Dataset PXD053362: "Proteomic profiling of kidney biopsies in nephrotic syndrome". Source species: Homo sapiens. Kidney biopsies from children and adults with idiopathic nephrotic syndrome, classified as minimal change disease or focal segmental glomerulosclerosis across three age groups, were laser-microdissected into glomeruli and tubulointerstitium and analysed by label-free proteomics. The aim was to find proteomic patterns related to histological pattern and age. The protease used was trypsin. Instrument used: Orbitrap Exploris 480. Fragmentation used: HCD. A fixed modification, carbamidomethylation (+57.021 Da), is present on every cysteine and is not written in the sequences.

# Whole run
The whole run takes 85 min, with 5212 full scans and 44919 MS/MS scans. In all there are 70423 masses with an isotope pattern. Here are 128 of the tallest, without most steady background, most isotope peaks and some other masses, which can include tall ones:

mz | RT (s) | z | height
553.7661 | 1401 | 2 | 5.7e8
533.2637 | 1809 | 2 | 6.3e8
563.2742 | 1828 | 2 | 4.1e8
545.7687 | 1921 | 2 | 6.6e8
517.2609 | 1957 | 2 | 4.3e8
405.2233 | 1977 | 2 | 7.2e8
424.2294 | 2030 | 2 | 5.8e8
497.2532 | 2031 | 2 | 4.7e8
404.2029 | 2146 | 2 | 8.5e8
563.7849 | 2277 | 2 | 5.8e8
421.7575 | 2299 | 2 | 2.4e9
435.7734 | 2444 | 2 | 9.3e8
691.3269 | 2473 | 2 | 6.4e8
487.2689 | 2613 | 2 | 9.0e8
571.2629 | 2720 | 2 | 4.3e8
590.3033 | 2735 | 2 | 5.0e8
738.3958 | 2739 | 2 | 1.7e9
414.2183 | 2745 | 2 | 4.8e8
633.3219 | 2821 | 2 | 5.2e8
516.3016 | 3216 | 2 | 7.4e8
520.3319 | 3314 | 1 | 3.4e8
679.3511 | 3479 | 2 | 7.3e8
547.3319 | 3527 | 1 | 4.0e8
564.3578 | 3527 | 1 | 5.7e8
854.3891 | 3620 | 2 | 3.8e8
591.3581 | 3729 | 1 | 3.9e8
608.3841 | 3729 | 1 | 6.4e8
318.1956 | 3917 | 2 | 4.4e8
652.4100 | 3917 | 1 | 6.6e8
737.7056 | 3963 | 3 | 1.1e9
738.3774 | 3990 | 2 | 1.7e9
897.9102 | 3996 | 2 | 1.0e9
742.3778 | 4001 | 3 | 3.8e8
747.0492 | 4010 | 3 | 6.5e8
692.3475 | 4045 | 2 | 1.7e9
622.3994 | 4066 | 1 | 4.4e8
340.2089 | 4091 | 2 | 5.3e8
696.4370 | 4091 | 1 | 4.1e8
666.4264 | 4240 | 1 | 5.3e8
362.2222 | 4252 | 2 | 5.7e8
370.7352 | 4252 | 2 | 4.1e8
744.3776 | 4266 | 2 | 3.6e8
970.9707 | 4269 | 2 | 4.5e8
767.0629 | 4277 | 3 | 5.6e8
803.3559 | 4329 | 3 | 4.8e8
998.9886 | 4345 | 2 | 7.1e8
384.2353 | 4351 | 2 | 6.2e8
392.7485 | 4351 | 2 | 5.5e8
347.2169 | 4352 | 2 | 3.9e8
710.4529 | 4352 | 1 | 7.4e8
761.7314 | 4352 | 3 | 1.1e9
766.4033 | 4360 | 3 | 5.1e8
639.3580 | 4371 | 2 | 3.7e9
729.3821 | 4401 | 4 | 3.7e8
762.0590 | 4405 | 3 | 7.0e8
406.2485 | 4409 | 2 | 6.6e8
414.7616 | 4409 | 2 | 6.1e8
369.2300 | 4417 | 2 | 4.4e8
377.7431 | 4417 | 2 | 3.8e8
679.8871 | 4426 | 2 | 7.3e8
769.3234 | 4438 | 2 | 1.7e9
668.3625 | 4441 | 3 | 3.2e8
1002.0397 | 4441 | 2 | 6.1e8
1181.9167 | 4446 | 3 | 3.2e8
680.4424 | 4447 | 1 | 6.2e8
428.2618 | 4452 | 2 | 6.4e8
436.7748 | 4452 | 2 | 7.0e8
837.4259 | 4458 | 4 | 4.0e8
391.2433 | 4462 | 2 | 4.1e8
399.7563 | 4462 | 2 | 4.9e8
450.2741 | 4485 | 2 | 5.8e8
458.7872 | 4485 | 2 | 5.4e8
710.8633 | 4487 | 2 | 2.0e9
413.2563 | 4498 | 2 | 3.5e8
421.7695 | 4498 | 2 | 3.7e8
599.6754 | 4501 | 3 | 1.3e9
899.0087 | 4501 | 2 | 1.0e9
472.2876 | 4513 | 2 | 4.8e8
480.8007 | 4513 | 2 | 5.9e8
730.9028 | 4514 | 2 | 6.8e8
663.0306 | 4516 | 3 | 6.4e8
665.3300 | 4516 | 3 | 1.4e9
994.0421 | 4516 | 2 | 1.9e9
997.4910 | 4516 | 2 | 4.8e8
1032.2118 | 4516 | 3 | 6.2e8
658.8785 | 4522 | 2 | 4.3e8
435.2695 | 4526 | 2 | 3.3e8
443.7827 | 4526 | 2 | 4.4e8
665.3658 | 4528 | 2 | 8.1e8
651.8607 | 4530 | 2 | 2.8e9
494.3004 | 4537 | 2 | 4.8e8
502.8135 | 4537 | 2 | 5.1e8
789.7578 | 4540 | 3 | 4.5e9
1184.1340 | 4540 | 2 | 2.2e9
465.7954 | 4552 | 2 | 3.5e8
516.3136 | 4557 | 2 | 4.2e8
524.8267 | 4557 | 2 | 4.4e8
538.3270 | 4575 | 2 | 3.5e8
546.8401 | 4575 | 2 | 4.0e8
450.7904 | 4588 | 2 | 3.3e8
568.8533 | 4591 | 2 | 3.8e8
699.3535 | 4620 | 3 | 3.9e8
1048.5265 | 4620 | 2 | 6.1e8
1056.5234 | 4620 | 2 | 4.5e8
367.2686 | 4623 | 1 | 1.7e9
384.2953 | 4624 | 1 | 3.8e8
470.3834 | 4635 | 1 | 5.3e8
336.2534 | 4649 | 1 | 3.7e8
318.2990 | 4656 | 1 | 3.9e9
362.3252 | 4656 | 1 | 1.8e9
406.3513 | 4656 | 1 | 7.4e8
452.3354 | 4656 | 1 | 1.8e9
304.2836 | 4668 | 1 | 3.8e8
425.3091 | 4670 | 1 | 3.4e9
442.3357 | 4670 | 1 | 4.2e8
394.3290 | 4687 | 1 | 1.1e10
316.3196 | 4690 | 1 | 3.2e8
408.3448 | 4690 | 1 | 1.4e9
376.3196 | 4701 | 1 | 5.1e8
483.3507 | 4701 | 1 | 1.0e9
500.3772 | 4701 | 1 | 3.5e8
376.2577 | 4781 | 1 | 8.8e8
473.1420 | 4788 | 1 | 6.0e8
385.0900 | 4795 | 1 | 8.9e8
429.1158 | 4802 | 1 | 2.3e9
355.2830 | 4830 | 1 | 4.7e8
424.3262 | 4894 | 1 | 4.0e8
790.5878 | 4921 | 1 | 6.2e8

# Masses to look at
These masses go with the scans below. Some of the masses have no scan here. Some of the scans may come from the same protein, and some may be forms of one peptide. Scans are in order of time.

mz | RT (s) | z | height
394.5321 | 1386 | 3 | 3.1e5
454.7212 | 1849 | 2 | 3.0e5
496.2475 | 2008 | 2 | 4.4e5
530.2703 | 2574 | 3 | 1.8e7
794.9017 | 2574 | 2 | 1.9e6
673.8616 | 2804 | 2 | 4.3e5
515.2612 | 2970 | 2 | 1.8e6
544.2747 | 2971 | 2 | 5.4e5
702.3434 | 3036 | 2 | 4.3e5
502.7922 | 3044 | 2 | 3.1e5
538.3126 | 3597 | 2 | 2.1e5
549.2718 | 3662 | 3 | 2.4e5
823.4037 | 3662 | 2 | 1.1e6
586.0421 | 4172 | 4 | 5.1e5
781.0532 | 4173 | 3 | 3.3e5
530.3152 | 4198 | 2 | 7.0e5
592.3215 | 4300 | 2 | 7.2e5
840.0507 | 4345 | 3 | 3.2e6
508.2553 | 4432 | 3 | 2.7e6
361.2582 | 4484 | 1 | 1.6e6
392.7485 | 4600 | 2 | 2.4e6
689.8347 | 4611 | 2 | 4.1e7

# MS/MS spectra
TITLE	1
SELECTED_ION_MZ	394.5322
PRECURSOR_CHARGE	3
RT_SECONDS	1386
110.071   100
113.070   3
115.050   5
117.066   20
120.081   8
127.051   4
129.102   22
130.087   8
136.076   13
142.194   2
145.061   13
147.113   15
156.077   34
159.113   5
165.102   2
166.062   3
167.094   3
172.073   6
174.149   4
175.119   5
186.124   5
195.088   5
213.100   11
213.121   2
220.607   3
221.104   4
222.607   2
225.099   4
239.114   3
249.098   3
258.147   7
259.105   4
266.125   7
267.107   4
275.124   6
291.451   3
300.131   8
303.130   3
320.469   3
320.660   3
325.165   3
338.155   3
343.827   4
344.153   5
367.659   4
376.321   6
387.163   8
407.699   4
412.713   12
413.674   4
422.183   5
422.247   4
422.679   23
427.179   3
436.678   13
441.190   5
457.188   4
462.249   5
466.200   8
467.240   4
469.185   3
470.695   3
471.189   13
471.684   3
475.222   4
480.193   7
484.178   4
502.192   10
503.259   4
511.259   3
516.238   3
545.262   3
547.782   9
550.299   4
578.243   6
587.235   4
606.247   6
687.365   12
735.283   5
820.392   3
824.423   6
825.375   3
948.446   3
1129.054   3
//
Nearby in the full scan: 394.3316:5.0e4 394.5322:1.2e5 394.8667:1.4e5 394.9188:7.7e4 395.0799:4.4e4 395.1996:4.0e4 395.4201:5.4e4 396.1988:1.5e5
Leading candidate: SGNVHHQFQK
Confidence: confident
Ions assigned: 110.071 (Imm-H); 129.102 (y1-H2O); 117.066 (a2); 147.113 (y1); 145.061 (b2); 687.365 (y5); 412.713 (y6++); 547.782 (y9++); 130.087 (y1-NH3); 120.081 (Imm-F); 258.147 (y2-NH3); 824.423 (y6); 462.249 (y7++); 259.105 (b3); 127.051 (b2-H2O); 422.247 (y3); 550.299 (y4); 239.114 (b5-H2O++)

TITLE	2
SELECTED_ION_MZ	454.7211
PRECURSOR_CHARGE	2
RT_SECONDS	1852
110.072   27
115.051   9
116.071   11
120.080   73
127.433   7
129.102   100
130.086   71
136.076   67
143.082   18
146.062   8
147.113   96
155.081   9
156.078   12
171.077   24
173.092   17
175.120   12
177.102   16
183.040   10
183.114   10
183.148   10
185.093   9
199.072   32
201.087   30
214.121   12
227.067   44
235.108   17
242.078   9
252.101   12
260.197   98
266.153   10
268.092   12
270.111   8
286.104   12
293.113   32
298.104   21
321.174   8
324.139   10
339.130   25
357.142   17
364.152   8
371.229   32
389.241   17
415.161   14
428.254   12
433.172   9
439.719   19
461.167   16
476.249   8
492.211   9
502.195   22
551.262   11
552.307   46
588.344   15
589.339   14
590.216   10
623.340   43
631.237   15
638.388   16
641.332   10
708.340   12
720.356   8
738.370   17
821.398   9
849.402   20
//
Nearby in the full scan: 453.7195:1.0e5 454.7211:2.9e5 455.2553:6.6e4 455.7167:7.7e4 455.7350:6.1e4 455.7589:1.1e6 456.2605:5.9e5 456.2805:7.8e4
Leading candidate: ST(-h2o)DAYELK
Confidence: tentative
Other contenders: S(-h2o)TDAYELK [doubtful]
The site of the modification is ambiguous.
Ions assigned (top candidate): 129.102 (y1-H2O); 260.197 (y2); 147.113 (y1); 130.086 (y1-NH3); 136.076 (Imm-Y); 552.307 (y4); 623.340 (y5); 371.229 (y3-H2O); 199.072 (int T(-h2o)D); 293.113 (int YE); 339.130 (b4-H2O); 171.077 (b2); 502.195 (b5-H2O); 143.082 (a2); 389.241 (y3); 235.108 (int AY); 357.142 (b4); 738.370 (y6); 631.237 (b6-H2O); 286.104 (b3); 268.092 (b3-H2O); 252.101 (int T(-h2o)DA-H2O); 821.398 (y7); 433.172 (int T(-h2o)DAY); 364.152 (int AYE); 270.111 (int T(-h2o)DA); 720.356 (y6-H2O)

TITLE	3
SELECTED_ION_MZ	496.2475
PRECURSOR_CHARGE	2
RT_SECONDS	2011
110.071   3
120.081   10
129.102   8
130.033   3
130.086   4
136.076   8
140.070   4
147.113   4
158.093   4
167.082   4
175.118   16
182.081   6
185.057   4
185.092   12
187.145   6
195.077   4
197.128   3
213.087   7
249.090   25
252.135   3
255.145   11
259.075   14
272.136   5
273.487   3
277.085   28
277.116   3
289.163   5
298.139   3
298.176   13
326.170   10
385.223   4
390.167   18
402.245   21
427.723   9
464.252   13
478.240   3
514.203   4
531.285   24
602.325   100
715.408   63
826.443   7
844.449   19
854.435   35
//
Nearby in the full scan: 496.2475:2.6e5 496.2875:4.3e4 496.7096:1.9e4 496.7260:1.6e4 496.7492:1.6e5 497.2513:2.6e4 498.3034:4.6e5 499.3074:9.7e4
Leading candidate: M(ox)EIAELNR
Confidence: confident
Ions assigned: 602.325 (y5); 715.408 (y6); 277.085 (b2); 249.090 (a2); 531.285 (y4); 402.245 (y3); 844.449 (y7); 390.167 (b3); 175.118 (y1); 259.075 (b2-H2O); 326.170 (b3-CH4SO); 826.443 (y7-H2O); 213.087 (b2-CH4SO); 272.136 (y2-NH3); 289.163 (y2); 158.093 (y1-NH3)

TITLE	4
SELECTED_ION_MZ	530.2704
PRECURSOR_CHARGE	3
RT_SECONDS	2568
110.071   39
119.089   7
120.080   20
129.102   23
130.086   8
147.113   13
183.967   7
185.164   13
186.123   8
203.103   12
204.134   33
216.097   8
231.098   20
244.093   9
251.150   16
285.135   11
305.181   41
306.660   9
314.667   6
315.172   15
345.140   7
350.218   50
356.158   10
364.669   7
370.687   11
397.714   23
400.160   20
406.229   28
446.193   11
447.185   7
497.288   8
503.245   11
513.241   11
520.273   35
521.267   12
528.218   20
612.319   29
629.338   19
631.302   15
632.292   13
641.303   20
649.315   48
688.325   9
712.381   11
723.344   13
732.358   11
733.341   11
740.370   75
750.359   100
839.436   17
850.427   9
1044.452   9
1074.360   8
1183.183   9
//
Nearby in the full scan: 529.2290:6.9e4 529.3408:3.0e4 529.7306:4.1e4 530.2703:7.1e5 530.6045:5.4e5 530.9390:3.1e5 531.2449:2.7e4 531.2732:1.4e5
Leading candidate: VLHFDQVTENTTGK
Confidence: confident
Ions assigned: 750.359 (y7); 740.370 (b6); 350.218 (b3); 649.315 (y6); 305.181 (y3); 110.071 (Imm-H); 520.273 (y5); 204.134 (y2); 612.319 (b5); 406.229 (y4); 129.102 (y1-H2O); 120.080 (Imm-F); 400.160 (int HFD); 528.218 (int HFDQ); 231.098 (int TE); 839.436 (b7); 251.150 (int LH); 631.302 (y6-H2O); 147.113 (y1); 185.164 (a2); 723.344 (b6-NH3); 632.292 (y6-NH3); 203.103 (int TT); 370.687 (b6++); 503.245 (y5-NH3); 712.381 (a6); 513.241 (int LHFD); 732.358 (y7-H2O); 733.341 (y7-NH3); 285.135 (int HF); 306.660 (b5++); 244.093 (int DQ); 216.097 (int NT); 497.288 (b4); 130.086 (y1-NH3); 186.123 (y2-H2O); 345.140 (int TEN)

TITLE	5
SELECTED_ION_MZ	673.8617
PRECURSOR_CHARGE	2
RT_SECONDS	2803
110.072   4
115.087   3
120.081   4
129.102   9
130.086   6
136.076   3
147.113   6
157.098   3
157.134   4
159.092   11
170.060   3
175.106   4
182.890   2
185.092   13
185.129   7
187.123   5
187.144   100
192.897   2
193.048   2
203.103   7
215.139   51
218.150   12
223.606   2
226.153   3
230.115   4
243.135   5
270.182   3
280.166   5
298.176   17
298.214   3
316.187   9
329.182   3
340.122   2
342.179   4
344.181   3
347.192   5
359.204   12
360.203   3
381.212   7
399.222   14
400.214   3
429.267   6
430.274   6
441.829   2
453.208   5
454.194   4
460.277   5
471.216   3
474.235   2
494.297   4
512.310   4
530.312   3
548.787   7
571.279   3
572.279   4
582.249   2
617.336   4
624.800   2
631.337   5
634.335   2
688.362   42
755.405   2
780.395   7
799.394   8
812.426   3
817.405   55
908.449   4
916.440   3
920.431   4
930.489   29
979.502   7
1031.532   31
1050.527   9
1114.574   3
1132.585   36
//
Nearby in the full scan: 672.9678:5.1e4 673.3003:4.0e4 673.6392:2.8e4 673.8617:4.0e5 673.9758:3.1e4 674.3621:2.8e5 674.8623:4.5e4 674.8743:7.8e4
Leading candidate: TLTTLEGGNLEAK
Confidence: confident
Ions assigned: 187.144 (a2); 817.405 (y8); 215.139 (b2); 688.362 (y7); 1132.585 (y11); 1031.532 (y10); 930.489 (y9); 298.176 (b3-H2O); 399.222 (b4-H2O); 185.092 (int TT-H2O); 218.150 (y2); 316.187 (b3); 129.102 (y1-H2O); 799.394 (y8-H2O); 203.103 (int TT); 130.086 (y1-NH3); 147.113 (y1); 429.267 (int LTTL); 631.337 (y6); 460.277 (y4); 347.192 (y3); 243.135 (int LE); 512.310 (b5-H2O); 175.106 (int TT-CO); 342.179 (int GGNL); 344.181 (int TLE); 530.312 (b5); 329.182 (y3-H2O); 1114.574 (y11-H2O)

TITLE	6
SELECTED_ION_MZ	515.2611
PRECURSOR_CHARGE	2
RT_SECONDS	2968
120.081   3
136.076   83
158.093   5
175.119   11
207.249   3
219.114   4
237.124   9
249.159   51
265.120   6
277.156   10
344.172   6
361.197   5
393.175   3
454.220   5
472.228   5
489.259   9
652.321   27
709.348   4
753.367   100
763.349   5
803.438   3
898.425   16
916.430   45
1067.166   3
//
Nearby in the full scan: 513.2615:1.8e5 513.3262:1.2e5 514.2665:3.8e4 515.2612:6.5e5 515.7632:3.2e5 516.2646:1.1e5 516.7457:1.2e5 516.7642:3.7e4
Leading candidate: IYTYQWR
Confidence: confident
Ions assigned: 753.367 (y5); 136.076 (Imm-Y); 249.159 (a2); 916.430 (y6); 652.321 (y4); 898.425 (y6-H2O); 175.119 (y1); 277.156 (b2); 237.124 (int YT-CO); 489.259 (y3); 265.120 (int YT); 344.172 (y2-NH3); 361.197 (y2); 158.093 (y1-NH3); 472.228 (y3-NH3); 393.175 (int TYQ)

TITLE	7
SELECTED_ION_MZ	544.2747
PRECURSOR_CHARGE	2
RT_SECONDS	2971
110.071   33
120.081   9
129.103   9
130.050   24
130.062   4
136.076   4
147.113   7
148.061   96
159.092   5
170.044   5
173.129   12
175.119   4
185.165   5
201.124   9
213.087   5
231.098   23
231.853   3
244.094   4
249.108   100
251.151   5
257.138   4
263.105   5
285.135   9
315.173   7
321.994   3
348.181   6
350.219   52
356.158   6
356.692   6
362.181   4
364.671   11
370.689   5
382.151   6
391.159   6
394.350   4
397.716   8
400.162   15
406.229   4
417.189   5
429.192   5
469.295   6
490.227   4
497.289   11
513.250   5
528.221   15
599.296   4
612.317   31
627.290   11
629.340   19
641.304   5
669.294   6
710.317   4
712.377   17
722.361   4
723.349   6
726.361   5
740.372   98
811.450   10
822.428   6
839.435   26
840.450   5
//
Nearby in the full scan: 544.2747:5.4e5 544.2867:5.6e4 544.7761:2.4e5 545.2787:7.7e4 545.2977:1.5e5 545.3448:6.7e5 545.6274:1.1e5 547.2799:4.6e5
Against scan 4, this peptide measures about 501.25 Da lighter. Recurring here: that scan's b3, b4, b5, b6, b6++ and b7. Moved by the same mass: that scan's y6 to 148.061 (y1 here), y7 to 249.108 (y2 here).
Leading candidate: VLHFDQVTE
Confidence: confident
Ions assigned: 249.108 (y2); 740.372 (b6); 148.061 (y1); 350.219 (b3); 110.071 (Imm-H); 612.317 (b5); 839.435 (b7); 130.050 (y1-H2O); 231.098 (y2-H2O); 712.377 (a6); 528.221 (int HFDQ); 400.162 (int HFD); 173.129 (int VT-CO); 497.289 (b4); 811.450 (a7); 201.124 (int VT); 285.135 (int HF); 120.081 (Imm-F); 723.349 (b6-NH3); 391.159 (int FDQ); 348.181 (y3); 822.428 (b7-NH3); 469.295 (a4); 185.165 (a2); 263.105 (int FD); 429.192 (y7-H2O++); 251.151 (int LH); 370.689 (b6++); 362.181 (b6-NH3++); 244.094 (int DQ); 257.138 (int HF-CO); 490.227 (int FDQV); 722.361 (b6-H2O)

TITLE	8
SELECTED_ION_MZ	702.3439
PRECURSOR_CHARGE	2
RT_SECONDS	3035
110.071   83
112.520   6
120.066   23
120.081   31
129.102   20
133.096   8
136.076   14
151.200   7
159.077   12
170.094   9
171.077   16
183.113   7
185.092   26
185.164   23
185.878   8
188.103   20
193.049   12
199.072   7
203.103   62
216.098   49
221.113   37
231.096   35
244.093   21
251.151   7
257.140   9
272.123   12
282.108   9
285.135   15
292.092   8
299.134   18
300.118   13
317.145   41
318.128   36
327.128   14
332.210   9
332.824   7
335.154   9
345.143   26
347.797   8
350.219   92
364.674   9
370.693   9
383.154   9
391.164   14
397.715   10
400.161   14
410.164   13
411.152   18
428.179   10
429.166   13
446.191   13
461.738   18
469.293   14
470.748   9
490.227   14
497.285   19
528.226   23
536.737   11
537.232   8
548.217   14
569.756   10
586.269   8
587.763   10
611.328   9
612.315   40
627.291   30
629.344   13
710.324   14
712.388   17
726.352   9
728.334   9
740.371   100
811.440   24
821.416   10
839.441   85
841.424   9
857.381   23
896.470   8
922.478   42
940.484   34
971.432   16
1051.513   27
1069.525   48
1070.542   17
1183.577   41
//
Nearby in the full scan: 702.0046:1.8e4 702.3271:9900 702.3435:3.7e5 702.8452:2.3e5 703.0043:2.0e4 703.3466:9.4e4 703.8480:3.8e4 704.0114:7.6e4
Compared with scan 4, the neutral mass is about 185.12 Da lighter. Recurring here: that scan's b3, b4, b5, b6, b6++ and b7. Moved by the same mass: that scan's y3 to 120.066 (y1 here), y4 to 221.113 (y2 here), y5 to 335.154 (y3 here).
Leading candidate: VLHFDQVTENTT
Confidence: confident
Ions assigned: 740.371 (b6); 350.219 (b3); 839.441 (b7); 110.071 (Imm-H); 203.103 (y2-H2O); 216.098 (int NT); 1069.525 (b9); 922.478 (b8-H2O); 317.145 (y3-H2O); 1183.577 (b10); 612.315 (b5); 221.113 (y2); 318.128 (y3-NH3); 231.096 (int TE); 940.484 (b8); 120.081 (Imm-F); 1051.513 (b9-H2O); 345.143 (int TEN); 185.164 (a2); 120.066 (y1); 244.093 (int DQ); 188.103 (int NT-CO); 497.285 (b4); 461.738 (b8-H2O++); 285.135 (int HF); 327.128 (int TEN-H2O); 400.161 (int HFD); 490.227 (int FDQV); 391.164 (int FDQ); 469.293 (a4); 548.217 (y5-NH3); 446.191 (y4-H2O); 587.763 (y10-NH3++); 470.748 (b8++); 370.693 (b6++); 335.154 (y3); 332.210 (b3-H2O); 257.140 (int HF-CO); 251.151 (int LH)

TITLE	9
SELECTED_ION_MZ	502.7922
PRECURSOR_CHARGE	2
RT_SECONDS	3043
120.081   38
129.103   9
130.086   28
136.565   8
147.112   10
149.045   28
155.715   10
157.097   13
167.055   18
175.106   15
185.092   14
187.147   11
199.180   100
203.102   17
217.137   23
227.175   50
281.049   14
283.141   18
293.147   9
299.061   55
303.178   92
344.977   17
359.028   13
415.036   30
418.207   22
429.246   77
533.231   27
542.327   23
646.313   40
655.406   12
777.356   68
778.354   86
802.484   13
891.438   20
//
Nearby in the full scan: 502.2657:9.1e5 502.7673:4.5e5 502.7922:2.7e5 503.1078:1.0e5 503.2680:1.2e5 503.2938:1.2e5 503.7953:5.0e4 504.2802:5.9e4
Leading candidate: TTFLLPGQK
Confidence: fairly confident
Ions assigned: 429.246 (y4); 120.081 (Imm-F); 130.086 (y1-NH3); 542.327 (y5); 283.141 (int PGQ); 203.102 (b2); 175.106 (a2); 185.092 (b2-H2O); 802.484 (y7); 655.406 (y6); 147.112 (y1); 129.103 (y1-H2O)
Looks chimeric with: LLMLDDQR (2+), giving 227.175 (b2); 303.178 (y2); 418.207 (y3); 533.231 (y4); 646.313 (y5); 777.356 (y6)

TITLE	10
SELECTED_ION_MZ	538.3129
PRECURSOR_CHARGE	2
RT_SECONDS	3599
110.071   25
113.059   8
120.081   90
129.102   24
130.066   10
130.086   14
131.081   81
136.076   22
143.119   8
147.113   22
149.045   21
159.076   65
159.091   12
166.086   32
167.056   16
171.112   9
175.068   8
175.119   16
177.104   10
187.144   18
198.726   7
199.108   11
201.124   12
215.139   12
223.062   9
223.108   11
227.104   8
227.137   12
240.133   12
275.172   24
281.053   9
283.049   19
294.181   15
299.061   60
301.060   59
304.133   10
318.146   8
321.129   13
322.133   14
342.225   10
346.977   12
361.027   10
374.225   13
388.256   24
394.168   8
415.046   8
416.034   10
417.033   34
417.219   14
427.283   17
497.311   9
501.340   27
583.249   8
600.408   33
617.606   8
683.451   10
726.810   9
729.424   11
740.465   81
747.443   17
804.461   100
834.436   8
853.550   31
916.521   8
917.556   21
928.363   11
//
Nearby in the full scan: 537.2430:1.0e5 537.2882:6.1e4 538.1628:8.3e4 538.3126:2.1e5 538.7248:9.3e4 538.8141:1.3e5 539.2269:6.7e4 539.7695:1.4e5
Leading candidate: SALGM(ox)VLLGAK
Confidence: confident
Ions assigned: 804.461 (y8); 131.081 (a2); 740.465 (y8-CH4SO); 159.076 (b2); 600.408 (y6); 853.550 (y9-CH4SO); 501.340 (y5); 275.172 (y3); 129.102 (y1-H2O); 388.256 (y4); 147.113 (y1); 917.556 (y9); 747.443 (y7); 417.219 (int LGM(ox)V); 130.086 (y1-NH3); 374.225 (y7++); 201.124 (y2-NH3); 304.133 (int GM(ox)V); 342.225 (y7-CH4SO++); 318.146 (int LGM(ox))

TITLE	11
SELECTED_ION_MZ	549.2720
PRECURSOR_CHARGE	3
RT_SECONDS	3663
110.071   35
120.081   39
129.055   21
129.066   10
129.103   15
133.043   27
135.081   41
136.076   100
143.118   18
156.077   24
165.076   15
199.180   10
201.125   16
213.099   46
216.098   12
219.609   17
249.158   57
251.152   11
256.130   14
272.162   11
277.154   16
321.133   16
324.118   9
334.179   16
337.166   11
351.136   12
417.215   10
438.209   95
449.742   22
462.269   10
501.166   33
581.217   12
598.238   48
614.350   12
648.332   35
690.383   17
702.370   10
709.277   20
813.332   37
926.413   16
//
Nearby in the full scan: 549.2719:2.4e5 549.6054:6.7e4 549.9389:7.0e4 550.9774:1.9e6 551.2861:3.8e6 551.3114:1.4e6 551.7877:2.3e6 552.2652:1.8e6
Leading candidate: LYGITTALSQCPQGH
Confidence: confident
Ions assigned: 136.076 (Imm-Y); 438.209 (y4); 249.158 (a2); 598.238 (y5); 213.099 (y2); 813.332 (y7); 110.071 (Imm-H); 133.043 (Imm-C(cam)); 156.077 (y1); 709.277 (y6-NH3); 219.609 (y4++); 334.179 (b3); 926.413 (y8); 201.125 (int LS); 277.154 (b2); 216.098 (int SQ); 581.217 (y5-NH3); 272.162 (int GIT)

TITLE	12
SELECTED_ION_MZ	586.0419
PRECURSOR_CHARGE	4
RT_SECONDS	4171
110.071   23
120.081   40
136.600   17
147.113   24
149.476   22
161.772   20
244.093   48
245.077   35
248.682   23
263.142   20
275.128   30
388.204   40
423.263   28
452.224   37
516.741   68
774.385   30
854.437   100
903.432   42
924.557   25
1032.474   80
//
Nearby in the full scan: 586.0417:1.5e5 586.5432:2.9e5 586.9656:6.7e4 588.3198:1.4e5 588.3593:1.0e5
Leading candidate: HHLLASDEEIQDVSGTWYLK
Confidence: fairly confident
Ions assigned: 854.437 (y7); 1032.474 (b9); 516.741 (b9++); 244.093 (int QD); 903.432 (b8); 388.204 (b3); 452.224 (b8++); 245.077 (int DE); 774.385 (b7); 275.128 (b2); 423.263 (y3); 147.113 (y1); 110.071 (Imm-H)

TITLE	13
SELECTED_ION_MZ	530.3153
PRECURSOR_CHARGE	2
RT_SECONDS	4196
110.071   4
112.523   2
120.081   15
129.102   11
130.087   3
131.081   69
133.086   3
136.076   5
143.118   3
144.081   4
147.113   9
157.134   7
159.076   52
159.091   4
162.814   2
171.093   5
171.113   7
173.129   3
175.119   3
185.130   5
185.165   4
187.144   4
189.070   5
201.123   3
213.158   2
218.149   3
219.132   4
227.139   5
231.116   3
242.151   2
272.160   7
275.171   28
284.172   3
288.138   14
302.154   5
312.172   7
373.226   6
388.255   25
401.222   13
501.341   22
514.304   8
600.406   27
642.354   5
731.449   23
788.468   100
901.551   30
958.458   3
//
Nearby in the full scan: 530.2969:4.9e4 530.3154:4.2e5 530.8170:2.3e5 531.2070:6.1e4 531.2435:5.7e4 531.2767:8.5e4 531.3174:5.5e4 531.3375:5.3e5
Compared with scan 10, the neutral mass is about 16.00 Da lighter. The peaks in common include scan 10's b2, y1, y3, y4, y5 and y6. Moved by the same mass: scan 10's y7 to 731.449, y8 to 788.468, y9 to 901.551.
Leading candidate: SALGMVLLGAK
Confidence: confident
Ions assigned: 788.468 (y8); 131.081 (a2); 159.076 (b2); 901.551 (y9); 275.171 (y3); 600.406 (y6); 388.255 (y4); 731.449 (y7); 501.341 (y5); 288.138 (int GMV); 401.222 (int LGMV); 129.102 (y1-H2O); 147.113 (y1); 272.160 (b3); 157.134 (int AL-CO); 171.113 (int LG); 185.130 (int AL); 189.070 (int GM); 302.154 (int LGM); 185.165 (int VL-CO); 130.087 (y1-NH3); 201.123 (y2-NH3); 218.149 (y2); 143.118 (int LG-CO); 231.116 (int MV); 213.158 (int VL); 242.151 (int ALG)

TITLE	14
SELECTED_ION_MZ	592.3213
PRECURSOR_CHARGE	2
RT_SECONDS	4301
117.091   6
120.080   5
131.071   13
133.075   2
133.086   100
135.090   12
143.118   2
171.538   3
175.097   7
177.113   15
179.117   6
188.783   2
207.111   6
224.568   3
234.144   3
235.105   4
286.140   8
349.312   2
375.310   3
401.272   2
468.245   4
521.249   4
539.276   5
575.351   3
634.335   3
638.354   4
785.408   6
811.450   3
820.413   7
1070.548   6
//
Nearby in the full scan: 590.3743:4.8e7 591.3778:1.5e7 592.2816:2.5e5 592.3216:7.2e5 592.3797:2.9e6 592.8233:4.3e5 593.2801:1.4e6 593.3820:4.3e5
Leading candidate: IGDLFVASFSK
Confidence: confident
Ions assigned: 286.140 (b3); 1070.548 (y10); 785.408 (y7); 539.276 (y5); 120.080 (Imm-F); 638.354 (y6); 468.245 (y4); 234.144 (y2); 143.118 (a2)

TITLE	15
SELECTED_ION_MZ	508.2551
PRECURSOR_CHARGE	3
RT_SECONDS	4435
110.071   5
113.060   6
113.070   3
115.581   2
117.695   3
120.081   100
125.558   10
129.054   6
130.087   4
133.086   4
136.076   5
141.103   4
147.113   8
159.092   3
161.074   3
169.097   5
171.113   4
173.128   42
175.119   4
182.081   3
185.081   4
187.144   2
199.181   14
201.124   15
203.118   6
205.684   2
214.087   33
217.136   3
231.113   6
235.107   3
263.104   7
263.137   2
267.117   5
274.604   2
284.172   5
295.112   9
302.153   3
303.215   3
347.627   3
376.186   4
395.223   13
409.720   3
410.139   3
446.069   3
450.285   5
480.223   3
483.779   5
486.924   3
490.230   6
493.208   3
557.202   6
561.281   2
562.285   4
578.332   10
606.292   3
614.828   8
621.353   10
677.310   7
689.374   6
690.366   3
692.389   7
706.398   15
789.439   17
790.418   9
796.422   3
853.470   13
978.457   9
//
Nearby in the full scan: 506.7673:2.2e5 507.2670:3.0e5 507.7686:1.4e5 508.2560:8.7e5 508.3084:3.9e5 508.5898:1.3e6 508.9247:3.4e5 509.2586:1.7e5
Leading candidate: FM(ox)FDLFQQFRK
Confidence: confident
Ions assigned: 120.081 (Imm-F); 706.398 (y5); 853.470 (y6); 578.332 (y4); 295.112 (b2); 147.113 (y1); 614.828 (y9++); 689.374 (y5-NH3); 557.202 (b4); 231.113 (b2-CH4SO); 483.779 (y7++); 450.285 (y3); 267.117 (a2); 376.186 (int FDL); 130.087 (y1-NH3); 410.139 (int M(ox)FD); 606.292 (b5-CH4SO); 486.924 (precursor-CH4SO+++); 493.208 (b4-CH4SO); 303.215 (y2)

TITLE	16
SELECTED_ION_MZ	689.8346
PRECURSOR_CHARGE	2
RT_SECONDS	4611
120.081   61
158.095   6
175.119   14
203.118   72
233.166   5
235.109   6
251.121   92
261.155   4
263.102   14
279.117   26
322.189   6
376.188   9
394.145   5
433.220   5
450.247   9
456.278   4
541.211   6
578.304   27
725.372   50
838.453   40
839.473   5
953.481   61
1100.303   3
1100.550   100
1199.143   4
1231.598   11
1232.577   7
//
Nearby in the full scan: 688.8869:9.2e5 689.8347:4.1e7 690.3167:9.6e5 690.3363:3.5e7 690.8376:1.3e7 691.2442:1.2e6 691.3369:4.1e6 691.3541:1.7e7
Leading candidate: FMFDLFQQFR
Confidence: confident
Ions assigned: 1100.550 (y8); 251.121 (a2); 953.481 (y7); 120.081 (Imm-F); 725.372 (y5); 838.453 (y6); 578.304 (y4); 279.117 (b2); 263.102 (int FD); 175.119 (y1); 1231.598 (y9); 450.247 (y3); 376.188 (int FDL); 322.189 (y2); 541.211 (b4); 158.095 (y1-NH3); 235.109 (int FD-CO); 394.145 (int MFD); 433.220 (y3-NH3)

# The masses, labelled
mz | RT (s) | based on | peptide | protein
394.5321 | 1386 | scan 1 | SGNVHHQFQK | SERPINB3 (or a close relative)
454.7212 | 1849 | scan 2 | ST(-h2o)DAYELK (site uncertain) | SERPINB3 (or a close relative)
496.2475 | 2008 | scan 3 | M(ox)EIAELNR | KRT77 (or a close relative), a contaminant
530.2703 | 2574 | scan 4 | VLHFDQVTENTTGK | SERPINB3
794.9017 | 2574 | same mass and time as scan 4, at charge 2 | VLHFDQVTENTTGK | SERPINB3
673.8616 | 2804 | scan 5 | TLTTLEGGNLEAK | LCN1
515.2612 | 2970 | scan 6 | IYTYQWR | NID1
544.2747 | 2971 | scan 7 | VLHFDQVTE | SERPINB3 (or a close relative)
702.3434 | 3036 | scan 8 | VLHFDQVTENTT | SERPINB3 (or a close relative)
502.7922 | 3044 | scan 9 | TTFLLPGQK | ARHGEF10L
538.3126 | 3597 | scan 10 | SALGM(ox)VLLGAK | SERPINB3 (or a close relative)
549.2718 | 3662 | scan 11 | LYGITTALSQCPQGH | NID1
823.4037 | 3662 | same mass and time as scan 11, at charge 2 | LYGITTALSQCPQGH | NID1
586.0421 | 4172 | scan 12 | HHLLASDEEIQDVSGTWYLK | LCN1 (or a close relative)
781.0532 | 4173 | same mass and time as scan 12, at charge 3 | HHLLASDEEIQDVSGTWYLK | LCN1 (or a close relative)
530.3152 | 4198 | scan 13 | SALGMVLLGAK | SERPINB3 (or a close relative)
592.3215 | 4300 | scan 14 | IGDLFVASFSK | ARHGEF10L
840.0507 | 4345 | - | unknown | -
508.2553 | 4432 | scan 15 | FM(ox)FDLFQQFRK | SERPINB3 (or a close relative)
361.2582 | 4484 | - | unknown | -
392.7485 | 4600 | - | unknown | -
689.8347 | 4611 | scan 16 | FMFDLFQQFR | SERPINB3 (or a close relative)

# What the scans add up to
- Scans 1, 2, 4, 7, 8, 10, 13, 15 and 16: 8 peptides of Serpin B3 (SERPINB3, P29508). These scans cover residues 11-21, 36-46, 56-69, 78-87 and 95-102 of its 390 residues. 7 of the peptides could also come from a close relative.
- Scans 5 and 12: 2 peptides of Lipocalin-1 (LCN1, P31025). These scans cover residues 19-38 and 58-70 of its 176 residues. 1 of the peptides could also come from a close relative.
- Scans 6 and 11: 2 peptides of Nidogen-1 (NID1, P14543). These scans cover residues 604-610 and 1195-1209 of its 1247 residues.
- Scans 9 and 14: 2 peptides of Rho guanine nucleotide exchange factor 10-like protein (ARHGEF10L, Q9HCE6). These scans cover residues 393-403 and 1056-1064 of its 1279 residues.